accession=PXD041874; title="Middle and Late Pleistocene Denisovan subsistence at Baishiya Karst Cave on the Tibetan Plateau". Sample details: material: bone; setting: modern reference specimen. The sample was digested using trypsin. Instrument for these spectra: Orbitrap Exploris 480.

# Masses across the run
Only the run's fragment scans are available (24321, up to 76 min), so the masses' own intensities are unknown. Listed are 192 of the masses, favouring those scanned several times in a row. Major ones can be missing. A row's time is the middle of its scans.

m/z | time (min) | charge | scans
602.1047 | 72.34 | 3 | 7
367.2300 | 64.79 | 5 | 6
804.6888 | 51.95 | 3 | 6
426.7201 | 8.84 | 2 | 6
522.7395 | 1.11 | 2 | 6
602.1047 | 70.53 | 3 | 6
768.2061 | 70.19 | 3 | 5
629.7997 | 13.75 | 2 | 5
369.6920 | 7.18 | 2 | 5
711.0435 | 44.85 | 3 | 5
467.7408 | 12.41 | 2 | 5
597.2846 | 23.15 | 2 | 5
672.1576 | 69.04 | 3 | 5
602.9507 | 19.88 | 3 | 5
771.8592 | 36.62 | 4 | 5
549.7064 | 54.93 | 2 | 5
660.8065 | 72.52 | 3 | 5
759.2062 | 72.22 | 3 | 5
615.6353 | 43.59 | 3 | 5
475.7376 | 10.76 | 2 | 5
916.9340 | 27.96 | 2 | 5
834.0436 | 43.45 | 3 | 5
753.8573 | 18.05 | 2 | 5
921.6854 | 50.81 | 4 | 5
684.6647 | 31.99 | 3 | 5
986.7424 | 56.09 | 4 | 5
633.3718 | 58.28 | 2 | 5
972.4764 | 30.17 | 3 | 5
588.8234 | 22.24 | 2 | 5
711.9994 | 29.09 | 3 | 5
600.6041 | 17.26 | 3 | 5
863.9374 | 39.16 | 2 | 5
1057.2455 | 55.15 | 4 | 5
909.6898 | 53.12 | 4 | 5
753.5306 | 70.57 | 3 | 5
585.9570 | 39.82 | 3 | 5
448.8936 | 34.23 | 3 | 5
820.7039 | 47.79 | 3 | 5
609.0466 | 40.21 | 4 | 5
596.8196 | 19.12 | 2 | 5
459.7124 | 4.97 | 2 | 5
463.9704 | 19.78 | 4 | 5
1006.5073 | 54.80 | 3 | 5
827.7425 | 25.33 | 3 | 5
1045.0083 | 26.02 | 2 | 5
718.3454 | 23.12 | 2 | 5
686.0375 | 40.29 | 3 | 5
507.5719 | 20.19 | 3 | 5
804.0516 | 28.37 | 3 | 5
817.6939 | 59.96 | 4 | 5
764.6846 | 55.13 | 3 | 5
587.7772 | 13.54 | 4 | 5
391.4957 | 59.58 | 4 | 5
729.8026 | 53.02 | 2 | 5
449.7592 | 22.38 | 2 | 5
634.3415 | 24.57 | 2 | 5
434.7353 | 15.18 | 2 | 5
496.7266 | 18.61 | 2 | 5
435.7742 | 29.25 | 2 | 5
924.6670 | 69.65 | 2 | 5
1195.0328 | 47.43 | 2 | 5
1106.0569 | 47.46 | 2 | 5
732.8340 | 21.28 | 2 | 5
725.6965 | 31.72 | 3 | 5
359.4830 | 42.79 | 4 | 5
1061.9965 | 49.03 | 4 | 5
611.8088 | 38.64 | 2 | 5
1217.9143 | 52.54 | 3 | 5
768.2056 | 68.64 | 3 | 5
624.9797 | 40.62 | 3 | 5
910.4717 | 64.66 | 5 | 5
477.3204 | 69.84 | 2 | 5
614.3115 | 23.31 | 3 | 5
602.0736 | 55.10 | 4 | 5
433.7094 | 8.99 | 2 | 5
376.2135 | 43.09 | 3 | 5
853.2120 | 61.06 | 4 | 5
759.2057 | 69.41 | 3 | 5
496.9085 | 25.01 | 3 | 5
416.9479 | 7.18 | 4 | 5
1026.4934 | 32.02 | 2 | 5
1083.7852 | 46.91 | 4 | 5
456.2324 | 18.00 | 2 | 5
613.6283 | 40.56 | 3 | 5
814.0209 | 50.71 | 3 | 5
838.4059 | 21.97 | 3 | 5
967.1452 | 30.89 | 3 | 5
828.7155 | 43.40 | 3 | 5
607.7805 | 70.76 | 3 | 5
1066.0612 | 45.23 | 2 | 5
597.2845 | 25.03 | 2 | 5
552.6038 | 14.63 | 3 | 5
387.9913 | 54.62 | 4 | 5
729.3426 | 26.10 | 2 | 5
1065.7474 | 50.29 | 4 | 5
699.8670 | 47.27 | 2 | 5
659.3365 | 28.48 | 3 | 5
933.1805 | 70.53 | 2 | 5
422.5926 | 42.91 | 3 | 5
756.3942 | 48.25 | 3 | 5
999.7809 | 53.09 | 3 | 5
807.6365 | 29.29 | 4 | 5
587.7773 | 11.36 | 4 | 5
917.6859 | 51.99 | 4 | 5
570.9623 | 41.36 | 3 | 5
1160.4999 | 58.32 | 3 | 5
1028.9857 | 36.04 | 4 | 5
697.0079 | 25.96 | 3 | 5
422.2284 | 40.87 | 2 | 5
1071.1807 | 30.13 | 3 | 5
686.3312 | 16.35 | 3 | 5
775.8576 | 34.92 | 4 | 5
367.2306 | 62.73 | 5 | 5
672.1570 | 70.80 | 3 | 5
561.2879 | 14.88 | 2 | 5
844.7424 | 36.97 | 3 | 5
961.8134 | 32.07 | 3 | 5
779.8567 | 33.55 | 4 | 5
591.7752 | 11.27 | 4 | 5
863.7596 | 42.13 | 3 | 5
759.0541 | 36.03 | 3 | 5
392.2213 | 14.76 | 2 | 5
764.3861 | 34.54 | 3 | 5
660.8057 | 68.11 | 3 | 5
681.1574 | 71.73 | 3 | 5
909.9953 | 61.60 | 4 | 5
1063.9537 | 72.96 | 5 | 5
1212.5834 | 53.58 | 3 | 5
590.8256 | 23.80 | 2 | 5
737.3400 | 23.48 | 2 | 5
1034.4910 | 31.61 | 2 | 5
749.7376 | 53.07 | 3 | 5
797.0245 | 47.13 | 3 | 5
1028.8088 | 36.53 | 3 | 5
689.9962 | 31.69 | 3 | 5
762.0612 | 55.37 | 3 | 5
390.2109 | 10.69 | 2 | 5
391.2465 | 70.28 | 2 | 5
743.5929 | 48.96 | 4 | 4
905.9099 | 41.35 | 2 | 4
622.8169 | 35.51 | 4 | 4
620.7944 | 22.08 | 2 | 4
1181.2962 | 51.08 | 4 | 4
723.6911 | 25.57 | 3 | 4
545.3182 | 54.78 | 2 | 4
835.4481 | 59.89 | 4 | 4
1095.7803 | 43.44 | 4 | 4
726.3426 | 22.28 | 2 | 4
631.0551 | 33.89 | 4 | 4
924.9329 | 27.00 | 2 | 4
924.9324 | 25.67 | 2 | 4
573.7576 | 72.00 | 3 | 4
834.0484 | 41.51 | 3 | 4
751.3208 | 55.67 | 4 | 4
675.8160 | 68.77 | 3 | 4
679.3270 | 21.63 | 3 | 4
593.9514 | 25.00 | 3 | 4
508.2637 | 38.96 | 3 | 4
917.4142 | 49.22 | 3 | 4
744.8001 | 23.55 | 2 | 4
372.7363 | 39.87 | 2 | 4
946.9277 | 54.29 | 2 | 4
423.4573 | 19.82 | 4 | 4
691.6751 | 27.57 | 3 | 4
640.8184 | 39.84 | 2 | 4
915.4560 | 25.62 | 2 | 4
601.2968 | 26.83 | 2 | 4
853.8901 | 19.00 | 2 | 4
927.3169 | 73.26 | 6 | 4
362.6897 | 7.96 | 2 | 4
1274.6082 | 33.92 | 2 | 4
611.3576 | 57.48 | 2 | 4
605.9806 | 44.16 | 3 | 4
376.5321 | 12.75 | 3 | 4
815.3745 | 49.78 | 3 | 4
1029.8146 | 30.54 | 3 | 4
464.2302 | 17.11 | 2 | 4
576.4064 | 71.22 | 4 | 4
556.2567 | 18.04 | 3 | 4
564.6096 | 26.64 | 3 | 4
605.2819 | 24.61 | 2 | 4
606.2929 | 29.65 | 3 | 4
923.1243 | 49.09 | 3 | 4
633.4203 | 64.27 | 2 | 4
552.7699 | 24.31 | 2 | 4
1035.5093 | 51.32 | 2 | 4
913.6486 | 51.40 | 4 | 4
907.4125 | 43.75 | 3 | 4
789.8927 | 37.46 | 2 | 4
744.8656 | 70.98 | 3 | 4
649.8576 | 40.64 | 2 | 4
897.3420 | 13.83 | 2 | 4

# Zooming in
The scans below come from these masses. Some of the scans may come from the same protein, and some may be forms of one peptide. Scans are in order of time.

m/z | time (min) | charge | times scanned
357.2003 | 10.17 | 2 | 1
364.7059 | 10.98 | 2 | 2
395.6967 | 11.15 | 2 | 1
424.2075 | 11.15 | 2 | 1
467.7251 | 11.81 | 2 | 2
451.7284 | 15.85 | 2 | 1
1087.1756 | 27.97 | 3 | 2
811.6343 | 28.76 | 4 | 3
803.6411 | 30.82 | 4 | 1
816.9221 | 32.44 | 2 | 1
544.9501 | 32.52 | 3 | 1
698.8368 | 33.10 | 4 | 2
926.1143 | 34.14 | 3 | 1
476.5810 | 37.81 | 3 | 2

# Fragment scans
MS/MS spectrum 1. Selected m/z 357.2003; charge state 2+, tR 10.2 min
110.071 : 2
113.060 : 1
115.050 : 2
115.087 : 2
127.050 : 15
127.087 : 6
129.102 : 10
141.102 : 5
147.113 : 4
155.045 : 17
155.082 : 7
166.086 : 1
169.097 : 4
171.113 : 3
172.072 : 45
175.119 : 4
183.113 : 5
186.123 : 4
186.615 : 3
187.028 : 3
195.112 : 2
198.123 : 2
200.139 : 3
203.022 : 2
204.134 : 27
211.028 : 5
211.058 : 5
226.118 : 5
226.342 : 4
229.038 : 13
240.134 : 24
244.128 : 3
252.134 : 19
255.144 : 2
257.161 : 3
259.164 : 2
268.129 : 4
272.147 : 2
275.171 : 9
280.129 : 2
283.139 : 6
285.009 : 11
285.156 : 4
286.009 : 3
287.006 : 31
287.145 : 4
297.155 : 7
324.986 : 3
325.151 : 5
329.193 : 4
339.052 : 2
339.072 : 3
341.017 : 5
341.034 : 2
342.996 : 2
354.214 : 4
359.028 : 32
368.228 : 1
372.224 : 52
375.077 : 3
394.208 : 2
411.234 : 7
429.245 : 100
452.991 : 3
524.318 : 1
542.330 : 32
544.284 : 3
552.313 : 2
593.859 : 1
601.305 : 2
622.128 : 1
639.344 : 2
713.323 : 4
What it could be:
* GNIGPAGK - 99%
From: Collagen type I alpha 2 chain (COL1A2, A0A8C6E6G6, Moschus moschiferus)
Matched peaks:
* 429.245 = y5
* 372.224 = y4
* 172.072 = b2
* 542.330 = y6
* 204.134 = y2
* 155.045 = b2-NH3
* 129.102 = y1-H2O
* 275.171 = y3
* 155.082 = GP internal
* 283.139 = GPAG internal
* 127.087 = GP-CO internal
* 226.118 = GPA internal
* 325.151 = b4-NH3
* 141.102 = PA-CO internal
* 186.123 = y2-H2O
* 268.129 = b3-NH3
* 285.156 = b3
* 147.113 = y1
* 169.097 = PA internal
* 354.214 = y4-H2O
* 257.161 = a3
* 186.615 = y4^2+
* 171.113 = IG internal
* 639.344 = y7-NH3

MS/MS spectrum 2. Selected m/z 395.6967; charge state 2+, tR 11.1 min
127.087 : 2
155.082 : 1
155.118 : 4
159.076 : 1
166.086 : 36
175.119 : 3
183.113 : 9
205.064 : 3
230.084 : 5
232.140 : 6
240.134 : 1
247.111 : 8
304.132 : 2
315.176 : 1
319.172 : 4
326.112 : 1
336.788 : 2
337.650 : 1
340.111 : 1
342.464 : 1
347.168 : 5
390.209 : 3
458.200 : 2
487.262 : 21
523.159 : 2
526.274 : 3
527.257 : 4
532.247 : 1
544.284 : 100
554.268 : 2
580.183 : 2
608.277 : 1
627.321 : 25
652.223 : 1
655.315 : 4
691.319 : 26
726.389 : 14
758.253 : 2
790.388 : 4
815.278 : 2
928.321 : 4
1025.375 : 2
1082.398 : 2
What it could be:
* VM[Oxidation]GPAGSR - 99%
From: Collagen type I alpha 2 chain (COL1A2, A0A8C6E6G6, Moschus moschiferus)
Matched peaks:
* 544.284 = y6
* 691.319 = y7
* 627.321 = y7-CH4SO
* 487.262 = y5
* 183.113 = b2-CH4SO
* 247.111 = b2
* 319.172 = y3
* 527.257 = y6-NH3
* 790.388 = p
* 390.209 = y4
* 175.119 = y1
* 205.064 = M[Oxidation]G internal
* 526.274 = y6-H2O
* 304.132 = b3
* 127.087 = GP-CO internal
* 155.082 = GP internal
* 240.134 = b3-CH4SO
* 337.650 = y7-NH3^2+

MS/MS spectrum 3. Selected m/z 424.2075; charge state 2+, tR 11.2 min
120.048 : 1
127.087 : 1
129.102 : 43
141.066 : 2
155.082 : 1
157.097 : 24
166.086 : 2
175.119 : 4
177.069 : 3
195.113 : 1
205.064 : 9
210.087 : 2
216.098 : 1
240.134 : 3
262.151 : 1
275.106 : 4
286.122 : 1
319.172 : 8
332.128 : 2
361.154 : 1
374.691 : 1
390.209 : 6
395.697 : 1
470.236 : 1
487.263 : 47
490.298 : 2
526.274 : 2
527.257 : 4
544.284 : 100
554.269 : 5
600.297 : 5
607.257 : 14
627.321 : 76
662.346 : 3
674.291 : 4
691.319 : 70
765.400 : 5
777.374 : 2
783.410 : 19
Compared with scan 2, this peptide measures about 57.02 Da heavier. Recurring here: that scan's y1, y3, y4, y5, y6 and y7. Shifted by that mass: scan 2's b3 to 361.154 (b4 here).
What it could be:
* GVM[Oxidation]GPAGSR - 99%
From: Collagen type I alpha 2 chain (COL1A2, A0A8C6E6G6, Moschus moschiferus)
Matched peaks:
* 544.284 = y6
* 627.321 = y7-CH4SO
* 691.319 = y7
* 487.263 = y5
* 129.102 = a2
* 157.097 = b2
* 205.064 = M[Oxidation]G internal
* 319.172 = y3
* 390.209 = y4
* 527.257 = y6-NH3
* 674.291 = y7-NH3
* 175.119 = y1
* 177.069 = M[Oxidation]G-CO internal
* 240.134 = b3-CH4SO
* 526.274 = y6-H2O
* 361.154 = b4
* 262.151 = y2
* 395.697 = y8^2+
* 216.098 = AGS internal
* 470.236 = y5-NH3
* 127.087 = GP-CO internal
* 286.122 = b3-H2O
* 155.082 = GP internal

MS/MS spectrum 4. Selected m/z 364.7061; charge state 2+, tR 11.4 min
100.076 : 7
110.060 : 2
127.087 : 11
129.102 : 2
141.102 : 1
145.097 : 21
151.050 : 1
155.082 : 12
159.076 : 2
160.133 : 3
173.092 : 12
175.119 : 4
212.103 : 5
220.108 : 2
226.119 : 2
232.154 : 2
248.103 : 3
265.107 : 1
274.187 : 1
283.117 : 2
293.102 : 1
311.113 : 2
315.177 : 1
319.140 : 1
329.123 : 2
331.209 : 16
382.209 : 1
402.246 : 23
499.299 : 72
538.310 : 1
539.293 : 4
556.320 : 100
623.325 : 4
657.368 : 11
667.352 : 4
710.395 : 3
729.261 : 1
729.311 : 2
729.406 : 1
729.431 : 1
What it could be:
* ATGPAGVR - 99%
From: Collagen type I alpha 2 chain (COL1A2, A0A8C6E6G6, Moschus moschiferus)
Matched peaks:
* 556.320 = y6
* 499.299 = y5
* 402.246 = y4
* 145.097 = a2
* 331.209 = y3
* 173.092 = b2
* 155.082 = b2-H2O
* 657.368 = y7
* 212.103 = b3-H2O
* 175.119 = y1
* 539.293 = y6-NH3
* 159.076 = TG internal
* 226.119 = GPA internal
* 274.187 = y2

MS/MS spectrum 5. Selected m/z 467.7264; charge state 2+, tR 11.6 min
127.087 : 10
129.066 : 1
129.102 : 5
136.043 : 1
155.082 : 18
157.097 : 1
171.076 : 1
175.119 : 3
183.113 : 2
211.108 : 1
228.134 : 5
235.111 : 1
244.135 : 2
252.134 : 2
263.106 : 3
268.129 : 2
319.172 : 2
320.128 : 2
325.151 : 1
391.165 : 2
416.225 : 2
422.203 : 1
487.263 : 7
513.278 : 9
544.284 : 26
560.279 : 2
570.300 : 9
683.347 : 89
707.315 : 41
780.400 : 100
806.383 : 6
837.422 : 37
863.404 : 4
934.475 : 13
Against scan 3, this peptide measures about 87.04 Da heavier. The peaks in common include scan 3's y1, y3, y5 and y6.
What it could be:
* AGVM[Dioxidation]GPAGSR - 90%
From: Collagen type I alpha 2 chain (COL1A2, A0A8C6E6G6, Moschus moschiferus)
Matched peaks:
* 707.315 = y7
* 544.284 = y6
* 487.263 = y5
* 806.383 = y8
* 228.134 = b3
* 863.404 = y9
* 175.119 = y1
* 319.172 = y3
* 320.128 = GVM[Dioxidation] internal
* 391.165 = b4
* 244.135 = y5^2+
* 129.066 = b2

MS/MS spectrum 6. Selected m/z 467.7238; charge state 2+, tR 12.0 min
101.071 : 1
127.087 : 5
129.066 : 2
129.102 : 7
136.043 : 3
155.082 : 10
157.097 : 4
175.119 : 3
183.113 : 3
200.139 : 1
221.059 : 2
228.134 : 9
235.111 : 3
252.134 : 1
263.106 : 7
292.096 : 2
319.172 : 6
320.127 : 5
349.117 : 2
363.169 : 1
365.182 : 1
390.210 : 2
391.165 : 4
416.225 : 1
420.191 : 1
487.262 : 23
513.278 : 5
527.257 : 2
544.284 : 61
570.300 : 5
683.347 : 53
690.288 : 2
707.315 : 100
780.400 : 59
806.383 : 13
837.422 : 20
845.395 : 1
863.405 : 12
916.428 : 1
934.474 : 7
The same precursor as scan 5 and at about the same time. Shared peaks include that scan's b4, y1, y3, y5, y6, y7, y8 and y9.
What it could be:
* AGVM[Dioxidation]GPAGSR - 90%
From: Collagen type I alpha 2 chain (COL1A2, A0A8C6E6G6, Moschus moschiferus)
Matched peaks:
* 707.315 = y7
* 544.284 = y6
* 487.262 = y5
* 806.383 = y8
* 863.405 = y9
* 155.082 = GP internal
* 228.134 = b3
* 129.102 = GV-CO internal
* 263.106 = VM[Dioxidation] internal
* 319.172 = y3
* 320.127 = GVM[Dioxidation] internal
* 127.087 = GP-CO internal
* 391.165 = b4
* 157.097 = GV internal
* 235.111 = VM[Dioxidation]-CO internal
* 175.119 = y1
* 129.066 = b2
* 221.059 = M[Dioxidation]G internal
* 390.210 = y4
* 690.288 = y7-NH3
* 527.257 = y6-NH3
* 101.071 = a2
* 200.139 = a3
* 845.395 = y9-H2O
* 363.169 = a4

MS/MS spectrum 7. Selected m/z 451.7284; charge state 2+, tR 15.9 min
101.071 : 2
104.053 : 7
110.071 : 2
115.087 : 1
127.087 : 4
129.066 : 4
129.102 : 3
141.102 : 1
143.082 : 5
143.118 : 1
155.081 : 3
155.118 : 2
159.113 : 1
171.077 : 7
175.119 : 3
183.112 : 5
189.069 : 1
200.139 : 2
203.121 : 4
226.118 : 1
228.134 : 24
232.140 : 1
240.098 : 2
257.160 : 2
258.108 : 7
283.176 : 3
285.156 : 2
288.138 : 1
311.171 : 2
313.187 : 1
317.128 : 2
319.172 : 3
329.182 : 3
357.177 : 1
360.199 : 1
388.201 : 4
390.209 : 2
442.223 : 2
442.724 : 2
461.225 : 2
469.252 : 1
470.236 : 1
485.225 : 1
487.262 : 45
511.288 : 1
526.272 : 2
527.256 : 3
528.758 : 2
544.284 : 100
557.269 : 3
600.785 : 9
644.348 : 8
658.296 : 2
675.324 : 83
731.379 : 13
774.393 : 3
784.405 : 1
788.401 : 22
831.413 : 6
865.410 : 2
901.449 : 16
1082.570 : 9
Against scan 6, the neutral mass is about 31.99 Da lighter. The peaks in common include that scan's b2, b3, y1, y3, y4, y5 and y6. Shifted by that mass: scan 6's y7 to 675.324, y8 to 774.393, y9 to 831.413.
What it could be:
* AGVMGPAGSR - 99%
From: Collagen type I alpha 2 chain (COL1A2, A0A8C6E6G6, Moschus moschiferus)
Matched peaks:
* 544.284 = y6
* 675.324 = y7
* 487.262 = y5
* 228.134 = b3
* 104.053 = M immonium
* 831.413 = y9
* 127.087 = GP-CO internal
* 129.066 = b2
* 527.256 = y6-NH3
* 175.119 = y1
* 774.393 = y8
* 319.172 = y3
* 155.081 = GP internal
* 442.724 = p-H2O^2+
* 526.272 = y6-H2O
* 390.209 = y4
* 101.071 = a2
* 200.139 = a3
* 658.296 = y7-NH3
* 226.118 = GPA internal
* 288.138 = GVM internal
* 470.236 = y5-NH3
* 189.069 = MG internal
* 469.252 = y5-H2O

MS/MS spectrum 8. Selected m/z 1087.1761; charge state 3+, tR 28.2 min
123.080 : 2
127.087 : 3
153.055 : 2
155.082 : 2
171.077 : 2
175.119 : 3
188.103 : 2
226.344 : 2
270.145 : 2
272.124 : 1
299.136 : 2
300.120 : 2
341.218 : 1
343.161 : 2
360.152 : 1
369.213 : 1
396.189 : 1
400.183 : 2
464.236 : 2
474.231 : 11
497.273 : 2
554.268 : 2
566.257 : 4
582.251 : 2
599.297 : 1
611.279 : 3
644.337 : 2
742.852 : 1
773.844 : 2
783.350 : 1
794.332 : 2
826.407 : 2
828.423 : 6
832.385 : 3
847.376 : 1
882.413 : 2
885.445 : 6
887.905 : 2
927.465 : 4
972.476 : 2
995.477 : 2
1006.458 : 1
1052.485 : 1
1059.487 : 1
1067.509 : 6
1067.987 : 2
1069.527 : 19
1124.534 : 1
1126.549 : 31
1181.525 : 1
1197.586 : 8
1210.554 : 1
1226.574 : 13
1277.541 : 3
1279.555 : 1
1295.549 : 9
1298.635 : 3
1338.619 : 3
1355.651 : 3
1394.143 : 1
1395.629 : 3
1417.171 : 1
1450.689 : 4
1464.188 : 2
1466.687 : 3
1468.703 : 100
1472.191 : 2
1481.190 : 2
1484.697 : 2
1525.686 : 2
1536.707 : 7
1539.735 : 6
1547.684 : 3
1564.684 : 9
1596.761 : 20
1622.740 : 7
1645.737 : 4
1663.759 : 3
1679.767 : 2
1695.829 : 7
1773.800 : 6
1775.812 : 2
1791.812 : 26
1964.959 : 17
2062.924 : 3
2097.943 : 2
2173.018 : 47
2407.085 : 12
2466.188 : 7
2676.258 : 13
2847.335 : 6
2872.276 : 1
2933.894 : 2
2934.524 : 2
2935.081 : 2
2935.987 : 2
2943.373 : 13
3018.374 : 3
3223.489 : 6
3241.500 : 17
What it could be: no reliable match

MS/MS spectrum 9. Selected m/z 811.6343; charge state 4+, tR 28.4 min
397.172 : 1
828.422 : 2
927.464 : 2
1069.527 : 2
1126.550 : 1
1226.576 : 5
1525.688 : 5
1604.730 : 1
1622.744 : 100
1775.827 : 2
What it could be:
* GP[Oxidation]SGPP[Oxidation]GPDGNKGEP[Oxidation]GVVGAP[Oxidation]GTAGPSGPSGLP[Oxidation]GER - 10%
* GPSGPP[Oxidation]GP[Oxidation]DGNKGEP[Oxidation]GVVGAP[Oxidation]GTAGPSGPSGLP[Oxidation]GER - 10%
* GPSGP[Oxidation]P[Oxidation]GPDGNKGEP[Oxidation]GVVGAP[Oxidation]GTAGPSGPSGLP[Oxidation]GER - 10%
The peaks do not settle the modification site.
From: Collagen type I alpha 2 chain (COL1A2, A0A8C6E6G6, Moschus moschiferus), if the peptide is right
Matched peaks for the leading candidate:
* 828.422 = y8
* 1069.527 = y11
* 1775.827 = b20
* 1126.550 = y12

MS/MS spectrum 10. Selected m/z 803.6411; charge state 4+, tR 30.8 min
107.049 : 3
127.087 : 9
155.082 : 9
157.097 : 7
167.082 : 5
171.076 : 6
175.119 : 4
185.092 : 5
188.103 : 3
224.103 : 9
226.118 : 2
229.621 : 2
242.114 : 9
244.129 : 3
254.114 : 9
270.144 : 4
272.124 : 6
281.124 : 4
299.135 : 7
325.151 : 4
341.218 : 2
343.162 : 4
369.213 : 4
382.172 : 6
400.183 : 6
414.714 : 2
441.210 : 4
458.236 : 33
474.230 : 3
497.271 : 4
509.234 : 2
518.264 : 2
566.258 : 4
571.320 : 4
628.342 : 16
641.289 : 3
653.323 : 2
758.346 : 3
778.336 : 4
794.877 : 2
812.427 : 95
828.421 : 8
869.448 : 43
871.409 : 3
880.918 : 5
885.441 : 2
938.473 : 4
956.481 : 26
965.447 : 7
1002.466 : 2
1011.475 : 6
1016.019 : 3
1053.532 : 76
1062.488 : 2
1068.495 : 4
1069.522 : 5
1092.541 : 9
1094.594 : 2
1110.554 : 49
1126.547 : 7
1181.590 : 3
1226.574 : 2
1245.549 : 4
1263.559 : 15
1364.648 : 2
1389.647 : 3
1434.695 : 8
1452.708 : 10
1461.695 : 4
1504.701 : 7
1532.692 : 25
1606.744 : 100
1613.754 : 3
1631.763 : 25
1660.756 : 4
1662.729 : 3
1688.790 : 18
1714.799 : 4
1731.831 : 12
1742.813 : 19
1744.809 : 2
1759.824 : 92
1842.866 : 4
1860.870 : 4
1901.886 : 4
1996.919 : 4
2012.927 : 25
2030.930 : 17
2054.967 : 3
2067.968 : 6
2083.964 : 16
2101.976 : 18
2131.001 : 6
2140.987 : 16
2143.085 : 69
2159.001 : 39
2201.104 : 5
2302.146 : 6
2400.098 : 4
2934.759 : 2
What it could be:
* GPSGPP[Oxidation]GPDGNKGEP[Oxidation]GVVGAP[Oxidation]GTAGPSGPSGLPGER - 70%
From: Collagen type I alpha 2 chain (COL1A2, A0A8C6E6G6, Moschus moschiferus), if the peptide is right
Matched peaks:
* 812.427 = y8
* 1759.824 = b20
* 1053.532 = y11
* 1110.554 = y12
* 869.448 = y9
* 2159.001 = b25
* 458.236 = y4
* 956.481 = y10
* 1631.763 = b18
* 2012.927 = b23-H2O
* 1532.692 = b17
* 1742.813 = b20-NH3
* 2101.976 = b24
* 1688.790 = b19
* 2030.930 = b23
* 628.342 = y6
* 2083.964 = b24-H2O
* 2140.987 = b25-H2O
* 1263.559 = b14
* 1731.831 = a20
* 1452.708 = y16
* 224.103 = b3-H2O
* 1092.541 = y12-H2O
* 254.114 = P[Oxidation]GT-H2O internal
* 127.087 = a2
* 155.082 = b2
* 242.114 = b3
* 1434.695 = y16-H2O
* 299.135 = b4
* 965.447 = b22^2+
* 1504.701 = a17
* 157.097 = GV internal
* 171.076 = P[Oxidation]G internal
* 272.124 = P[Oxidation]GT internal
* 2131.001 = a25
* 400.183 = P[Oxidation]GTAG internal
* 167.082 = PS-H2O internal
* 185.092 = PS internal
* 778.336 = b9
* 571.320 = y5
* 281.124 = b4-H2O
* 566.258 = b7
* 497.271 = P[Oxidation]GVVGA internal
* 938.473 = y10-H2O
* 270.144 = P[Oxidation]GV internal
* 441.210 = y4-NH3
* 2400.098 = b28
* 175.119 = y1
* 343.162 = AP[Oxidation]GT internal
* 1245.549 = b14-H2O
* 369.213 = P[Oxidation]GVV internal
* 325.151 = GPP[Oxidation]G internal
* 1181.590 = y13
* 871.409 = b20-H2O^2+
* 758.346 = b17-NH3^2+
* 1613.754 = b18-H2O
* 229.621 = y4^2+
* 518.264 = y11-H2O^2+
* 226.118 = AGP internal
* 509.234 = b6

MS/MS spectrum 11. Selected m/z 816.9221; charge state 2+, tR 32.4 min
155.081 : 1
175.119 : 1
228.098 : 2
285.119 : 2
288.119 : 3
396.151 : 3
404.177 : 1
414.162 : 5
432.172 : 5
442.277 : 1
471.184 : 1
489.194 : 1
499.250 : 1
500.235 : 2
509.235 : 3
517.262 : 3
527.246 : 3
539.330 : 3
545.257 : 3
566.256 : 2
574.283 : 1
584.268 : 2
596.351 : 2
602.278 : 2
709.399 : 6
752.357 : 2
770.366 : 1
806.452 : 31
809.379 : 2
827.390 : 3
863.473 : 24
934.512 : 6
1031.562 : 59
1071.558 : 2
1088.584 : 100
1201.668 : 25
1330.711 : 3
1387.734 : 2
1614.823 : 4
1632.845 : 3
What it could be:
* GSTGEIGPAGPP[Oxidation]GPPGLR - 90%
From: Collagen type I alpha 2 chain (COL1A2, A0A8C6E6G6, Moschus moschiferus)
Matched peaks:
* 1088.584 = y12
* 1031.562 = y11
* 806.452 = y8
* 1201.668 = y13
* 863.473 = y9
* 709.399 = y7
* 934.512 = y10
* 432.172 = b5
* 414.162 = b5-H2O
* 527.246 = b6-H2O
* 517.262 = a6
* 1330.711 = y14
* 288.119 = TGE internal
* 539.330 = y5
* 827.390 = b10
* 545.257 = b6
* 1387.734 = y15
* 584.268 = b7-H2O
* 602.278 = b7
* 809.379 = b10-H2O
* 228.098 = b3-H2O
* 752.357 = b9-H2O
* 1071.558 = y12-NH3
* 285.119 = b4-H2O
* 596.351 = y6
* 175.119 = y1
* 770.366 = b9
* 442.277 = y4
* 574.283 = a7
* 404.177 = a5
* 155.081 = GP internal

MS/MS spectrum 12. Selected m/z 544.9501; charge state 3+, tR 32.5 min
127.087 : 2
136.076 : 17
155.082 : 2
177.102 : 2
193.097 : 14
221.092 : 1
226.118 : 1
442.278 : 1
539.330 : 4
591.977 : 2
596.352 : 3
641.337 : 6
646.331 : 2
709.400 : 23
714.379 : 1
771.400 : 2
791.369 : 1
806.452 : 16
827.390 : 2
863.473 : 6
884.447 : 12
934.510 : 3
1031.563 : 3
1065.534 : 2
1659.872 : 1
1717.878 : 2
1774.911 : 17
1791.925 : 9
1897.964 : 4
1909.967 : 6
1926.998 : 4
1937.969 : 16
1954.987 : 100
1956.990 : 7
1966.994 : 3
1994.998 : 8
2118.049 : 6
What it could be:
* GSTGEIGPAGPP[Oxidation]GPPGLR - 40%
From: Collagen type I alpha 2 chain (COL1A2, A0A8C6E6G6, Moschus moschiferus), if the peptide is right
Matched peaks:
* 709.400 = y7
* 806.452 = y8
* 863.473 = y9
* 539.330 = y5
* 934.510 = y10
* 1031.563 = y11
* 596.352 = y6
* 827.390 = b10
* 442.278 = y4

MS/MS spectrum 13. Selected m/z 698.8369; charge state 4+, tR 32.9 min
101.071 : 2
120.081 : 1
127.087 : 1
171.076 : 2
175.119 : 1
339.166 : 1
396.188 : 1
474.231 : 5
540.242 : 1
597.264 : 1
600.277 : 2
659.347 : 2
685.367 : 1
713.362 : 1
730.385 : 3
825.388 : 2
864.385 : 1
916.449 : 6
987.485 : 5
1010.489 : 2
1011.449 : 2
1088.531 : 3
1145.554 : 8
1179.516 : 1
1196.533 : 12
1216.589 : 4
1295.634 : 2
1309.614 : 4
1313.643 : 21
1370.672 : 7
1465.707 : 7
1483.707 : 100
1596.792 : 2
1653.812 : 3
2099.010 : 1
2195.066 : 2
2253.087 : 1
What it could be:
* GEQGPAGPP[Oxidation]GFQGLP[Oxidation]GPAGTAGEAGKP[Oxidation]GER - 70%
From: Collagen type I alpha 2 chain (COL1A2, A0A8C6E6G6, Moschus moschiferus), if the peptide is right
Matched peaks:
* 1483.707 = y16
* 1313.643 = y14
* 1196.533 = b13
* 1145.554 = y12
* 1465.707 = y16-H2O
* 1370.672 = y15
* 916.449 = y9
* 987.485 = y10
* 474.231 = y4
* 1309.614 = b14
* 1216.589 = y13
* 1088.531 = y11
* 1653.812 = y18
* 730.385 = y7
* 600.277 = PP[Oxidation]GFQG internal
* 1011.449 = b11
* 659.347 = y6
* 1596.792 = y17
* 1295.634 = y14-H2O
* 171.076 = P[Oxidation]G internal
* 101.071 = Q immonium
* 1179.516 = b13-NH3
* 540.242 = b6
* 120.081 = F immonium
* 339.166 = AGPP[Oxidation] internal
* 2253.087 = y24
* 2099.010 = y22
* 713.362 = y7-NH3
* 597.264 = b7
* 175.119 = y1
* 396.188 = P[Oxidation]GPAG internal
* 864.385 = b10

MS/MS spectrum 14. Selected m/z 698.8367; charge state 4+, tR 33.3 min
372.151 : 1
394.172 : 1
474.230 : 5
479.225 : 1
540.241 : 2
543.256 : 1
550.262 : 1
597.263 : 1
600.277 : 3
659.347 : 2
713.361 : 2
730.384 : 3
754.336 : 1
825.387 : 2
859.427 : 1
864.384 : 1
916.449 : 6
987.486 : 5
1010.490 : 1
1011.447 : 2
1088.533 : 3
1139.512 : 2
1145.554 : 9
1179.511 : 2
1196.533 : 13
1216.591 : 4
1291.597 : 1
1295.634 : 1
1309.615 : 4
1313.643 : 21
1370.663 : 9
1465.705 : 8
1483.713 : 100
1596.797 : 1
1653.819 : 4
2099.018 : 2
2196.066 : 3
What it could be:
* GEQGPAGPP[Oxidation]GFQGLP[Oxidation]GPAGTAGEAGKP[Oxidation]GER - 70%
From: Collagen type I alpha 2 chain (COL1A2, A0A8C6E6G6, Moschus moschiferus), if the peptide is right
Matched peaks:
* 1483.713 = y16
* 1313.643 = y14
* 1196.533 = b13
* 1370.663 = y15
* 1145.554 = y12
* 1465.705 = y16-H2O
* 916.449 = y9
* 987.486 = y10
* 474.230 = y4
* 1309.615 = b14
* 1216.591 = y13
* 1653.819 = y18
* 730.384 = y7
* 2196.066 = y23
* 1088.533 = y11
* 600.277 = PP[Oxidation]GFQG internal
* 659.347 = y6
* 2099.018 = y22
* 1011.447 = b11
* 1179.511 = b13-NH3
* 540.241 = b6
* 1139.512 = b12
* 713.361 = y7-NH3
* 597.263 = b7
* 864.384 = b10
* 1596.797 = y17
* 1295.634 = y14-H2O
* 543.256 = PP[Oxidation]GFQ internal
* 1291.597 = b14-H2O
* 372.151 = b4
* 859.427 = y8

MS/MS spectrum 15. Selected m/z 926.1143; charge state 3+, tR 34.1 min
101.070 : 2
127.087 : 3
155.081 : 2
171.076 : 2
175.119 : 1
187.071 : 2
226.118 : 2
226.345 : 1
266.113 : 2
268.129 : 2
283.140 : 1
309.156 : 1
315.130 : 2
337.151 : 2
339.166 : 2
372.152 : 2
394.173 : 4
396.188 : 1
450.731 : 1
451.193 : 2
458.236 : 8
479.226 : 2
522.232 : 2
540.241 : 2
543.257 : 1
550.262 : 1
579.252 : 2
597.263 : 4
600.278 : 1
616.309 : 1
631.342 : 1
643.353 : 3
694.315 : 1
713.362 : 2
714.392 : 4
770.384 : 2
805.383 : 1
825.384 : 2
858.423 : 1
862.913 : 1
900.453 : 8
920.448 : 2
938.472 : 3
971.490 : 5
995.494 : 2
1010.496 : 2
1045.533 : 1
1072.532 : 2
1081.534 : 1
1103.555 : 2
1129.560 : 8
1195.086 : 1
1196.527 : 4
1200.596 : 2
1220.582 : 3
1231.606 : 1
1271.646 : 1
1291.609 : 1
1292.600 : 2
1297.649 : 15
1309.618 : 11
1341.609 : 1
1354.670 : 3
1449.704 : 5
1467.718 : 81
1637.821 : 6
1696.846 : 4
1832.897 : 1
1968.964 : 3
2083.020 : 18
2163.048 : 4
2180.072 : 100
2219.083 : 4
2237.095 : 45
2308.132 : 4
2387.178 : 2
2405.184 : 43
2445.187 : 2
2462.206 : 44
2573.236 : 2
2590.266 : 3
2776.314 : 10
What it could be:
* GEQGPAGPP[Oxidation]GFQGLP[Oxidation]GPAGTAGEAGKPGER - 65%
From: Collagen type I alpha 2 chain (COL1A2, A0A8C6E6G6, Moschus moschiferus), if the peptide is right
Matched peaks:
* 2180.072 = y23
* 1467.718 = y16
* 2237.095 = y24
* 2462.206 = y27
* 2405.184 = y26
* 2083.020 = y22
* 1297.649 = y14
* 1309.618 = b14
* 2776.314 = p
* 900.453 = y9
* 458.236 = y4
* 1129.560 = y12
* 1637.821 = y18
* 971.490 = y10
* 1449.704 = y16-H2O
* 2163.048 = y23-NH3
* 2308.132 = y25
* 597.263 = b7
* 2219.083 = y24-H2O
* 1196.527 = b13
* 714.392 = y7
* 2590.266 = y28
* 127.087 = GP-CO internal
* 1354.670 = y15
* 643.353 = y6
* 1292.600 = b14-NH3
* 1072.532 = y11
* 101.070 = Q immonium
* 2387.178 = y26-H2O
* 187.071 = b2
* 155.081 = GP internal
* 1200.596 = y13
* 579.252 = b7-H2O
* 540.241 = b6
* 372.152 = b4
* 171.076 = P[Oxidation]G internal
* 2573.236 = y28-NH3
* 339.166 = AGPP[Oxidation] internal
* 2445.187 = y27-NH3
* 315.130 = b3
* 226.118 = GPA internal
* 451.193 = b5-H2O
* 268.129 = GPP[Oxidation] internal
* 522.232 = b6-H2O
* 175.119 = y1
* 1081.534 = y23-H2O^2+
* 396.188 = P[Oxidation]GPAG internal
* 694.315 = b8
* 600.278 = PP[Oxidation]GFQG internal
* 1231.606 = y27^2+
* 1291.609 = b14-H2O
* 543.257 = PP[Oxidation]GFQ internal
* 283.140 = QGP internal
* 450.731 = y9^2+
* 616.309 = P[Oxidation]GFQGL internal

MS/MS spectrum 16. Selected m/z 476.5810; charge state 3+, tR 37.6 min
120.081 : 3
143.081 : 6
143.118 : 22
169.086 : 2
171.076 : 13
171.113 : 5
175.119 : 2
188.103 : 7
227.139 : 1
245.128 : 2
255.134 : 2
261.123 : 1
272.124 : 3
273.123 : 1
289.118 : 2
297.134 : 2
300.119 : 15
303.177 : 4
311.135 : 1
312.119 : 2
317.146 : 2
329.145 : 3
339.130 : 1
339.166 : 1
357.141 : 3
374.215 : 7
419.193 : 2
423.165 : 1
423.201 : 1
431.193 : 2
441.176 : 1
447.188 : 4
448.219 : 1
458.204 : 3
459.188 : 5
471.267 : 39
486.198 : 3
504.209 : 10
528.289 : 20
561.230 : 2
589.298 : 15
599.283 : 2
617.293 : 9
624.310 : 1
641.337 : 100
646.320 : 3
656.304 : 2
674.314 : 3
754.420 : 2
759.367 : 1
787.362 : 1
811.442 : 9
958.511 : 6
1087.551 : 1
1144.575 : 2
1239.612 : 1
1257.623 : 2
What it could be:
* GIP[Oxidation]GEFGLP[Oxidation]GPAGAR - 90%
From: Collagen type I alpha 2 chain (COL1A2, A0A8C6E6G6, Moschus moschiferus)
Matched peaks:
* 641.337 = y7
* 471.267 = y5
* 143.118 = a2
* 528.289 = y6
* 300.119 = P[Oxidation]GE internal
* 589.298 = a6
* 171.076 = P[Oxidation]G internal
* 504.209 = P[Oxidation]GEFG internal
* 617.293 = b6
* 811.442 = y9
* 374.215 = y4
* 958.511 = y10
* 143.081 = P[Oxidation]G-CO internal
* 171.113 = b2
* 447.188 = P[Oxidation]GEF internal
* 303.177 = y3
* 646.320 = a7
* 674.314 = b7
* 120.081 = F immonium
* 754.420 = y8
* 1144.575 = y12
* 656.304 = b7-H2O
* 1257.623 = y13
* 175.119 = y1
* 599.283 = b6-H2O
* 624.310 = y7-NH3
* 1239.612 = y13-H2O
* 339.166 = P[Oxidation]GPA internal
* 227.139 = IP[Oxidation] internal
* 1087.551 = y11

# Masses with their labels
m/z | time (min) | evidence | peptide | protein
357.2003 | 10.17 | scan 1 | GNIGPAGK | COL1A2
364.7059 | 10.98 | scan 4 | ATGPAGVR | COL1A2
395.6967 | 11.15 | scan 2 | VM[Oxidation]GPAGSR | COL1A2
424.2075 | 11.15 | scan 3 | GVM[Oxidation]GPAGSR | COL1A2
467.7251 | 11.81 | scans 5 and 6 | AGVM[Dioxidation]GPAGSR | COL1A2
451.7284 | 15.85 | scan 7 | AGVMGPAGSR | COL1A2
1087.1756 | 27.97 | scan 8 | unlabelled | -
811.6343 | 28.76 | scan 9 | GP[Oxidation]SGPP[Oxidation]GPDGNKGEP[Oxidation]GVVGAP[Oxidation]GTAGPSGPSGLP[Oxidation]GER (only a guess) | COL1A2, if the peptide is right
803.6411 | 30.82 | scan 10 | GPSGPP[Oxidation]GPDGNKGEP[Oxidation]GVVGAP[Oxidation]GTAGPSGPSGLPGER (uncertain) | COL1A2, if the peptide is right
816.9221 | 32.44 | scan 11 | GSTGEIGPAGPP[Oxidation]GPPGLR | COL1A2
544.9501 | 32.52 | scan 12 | GSTGEIGPAGPP[Oxidation]GPPGLR (only a guess) | COL1A2, if the peptide is right
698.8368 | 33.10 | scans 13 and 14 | GEQGPAGPP[Oxidation]GFQGLP[Oxidation]GPAGTAGEAGKP[Oxidation]GER (uncertain) | COL1A2, if the peptide is right
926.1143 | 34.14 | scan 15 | GEQGPAGPP[Oxidation]GFQGLP[Oxidation]GPAGTAGEAGKPGER (uncertain) | COL1A2, if the peptide is right
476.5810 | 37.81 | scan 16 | GIP[Oxidation]GEFGLP[Oxidation]GPAGAR | COL1A2

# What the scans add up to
- Scans 1, 2, 3, 4, 5, 6, 7, 11 and 16: 7 peptides of Collagen type I alpha 2 chain (COL1A2, A0A8C6E6G6, Moschus moschiferus). These scans cover residues 380-397, 412-421, 423-430, 455-462 and 572-586 of its 1364 residues. Scans 9, 10, 12, 13, 14 and 15 may belong here too.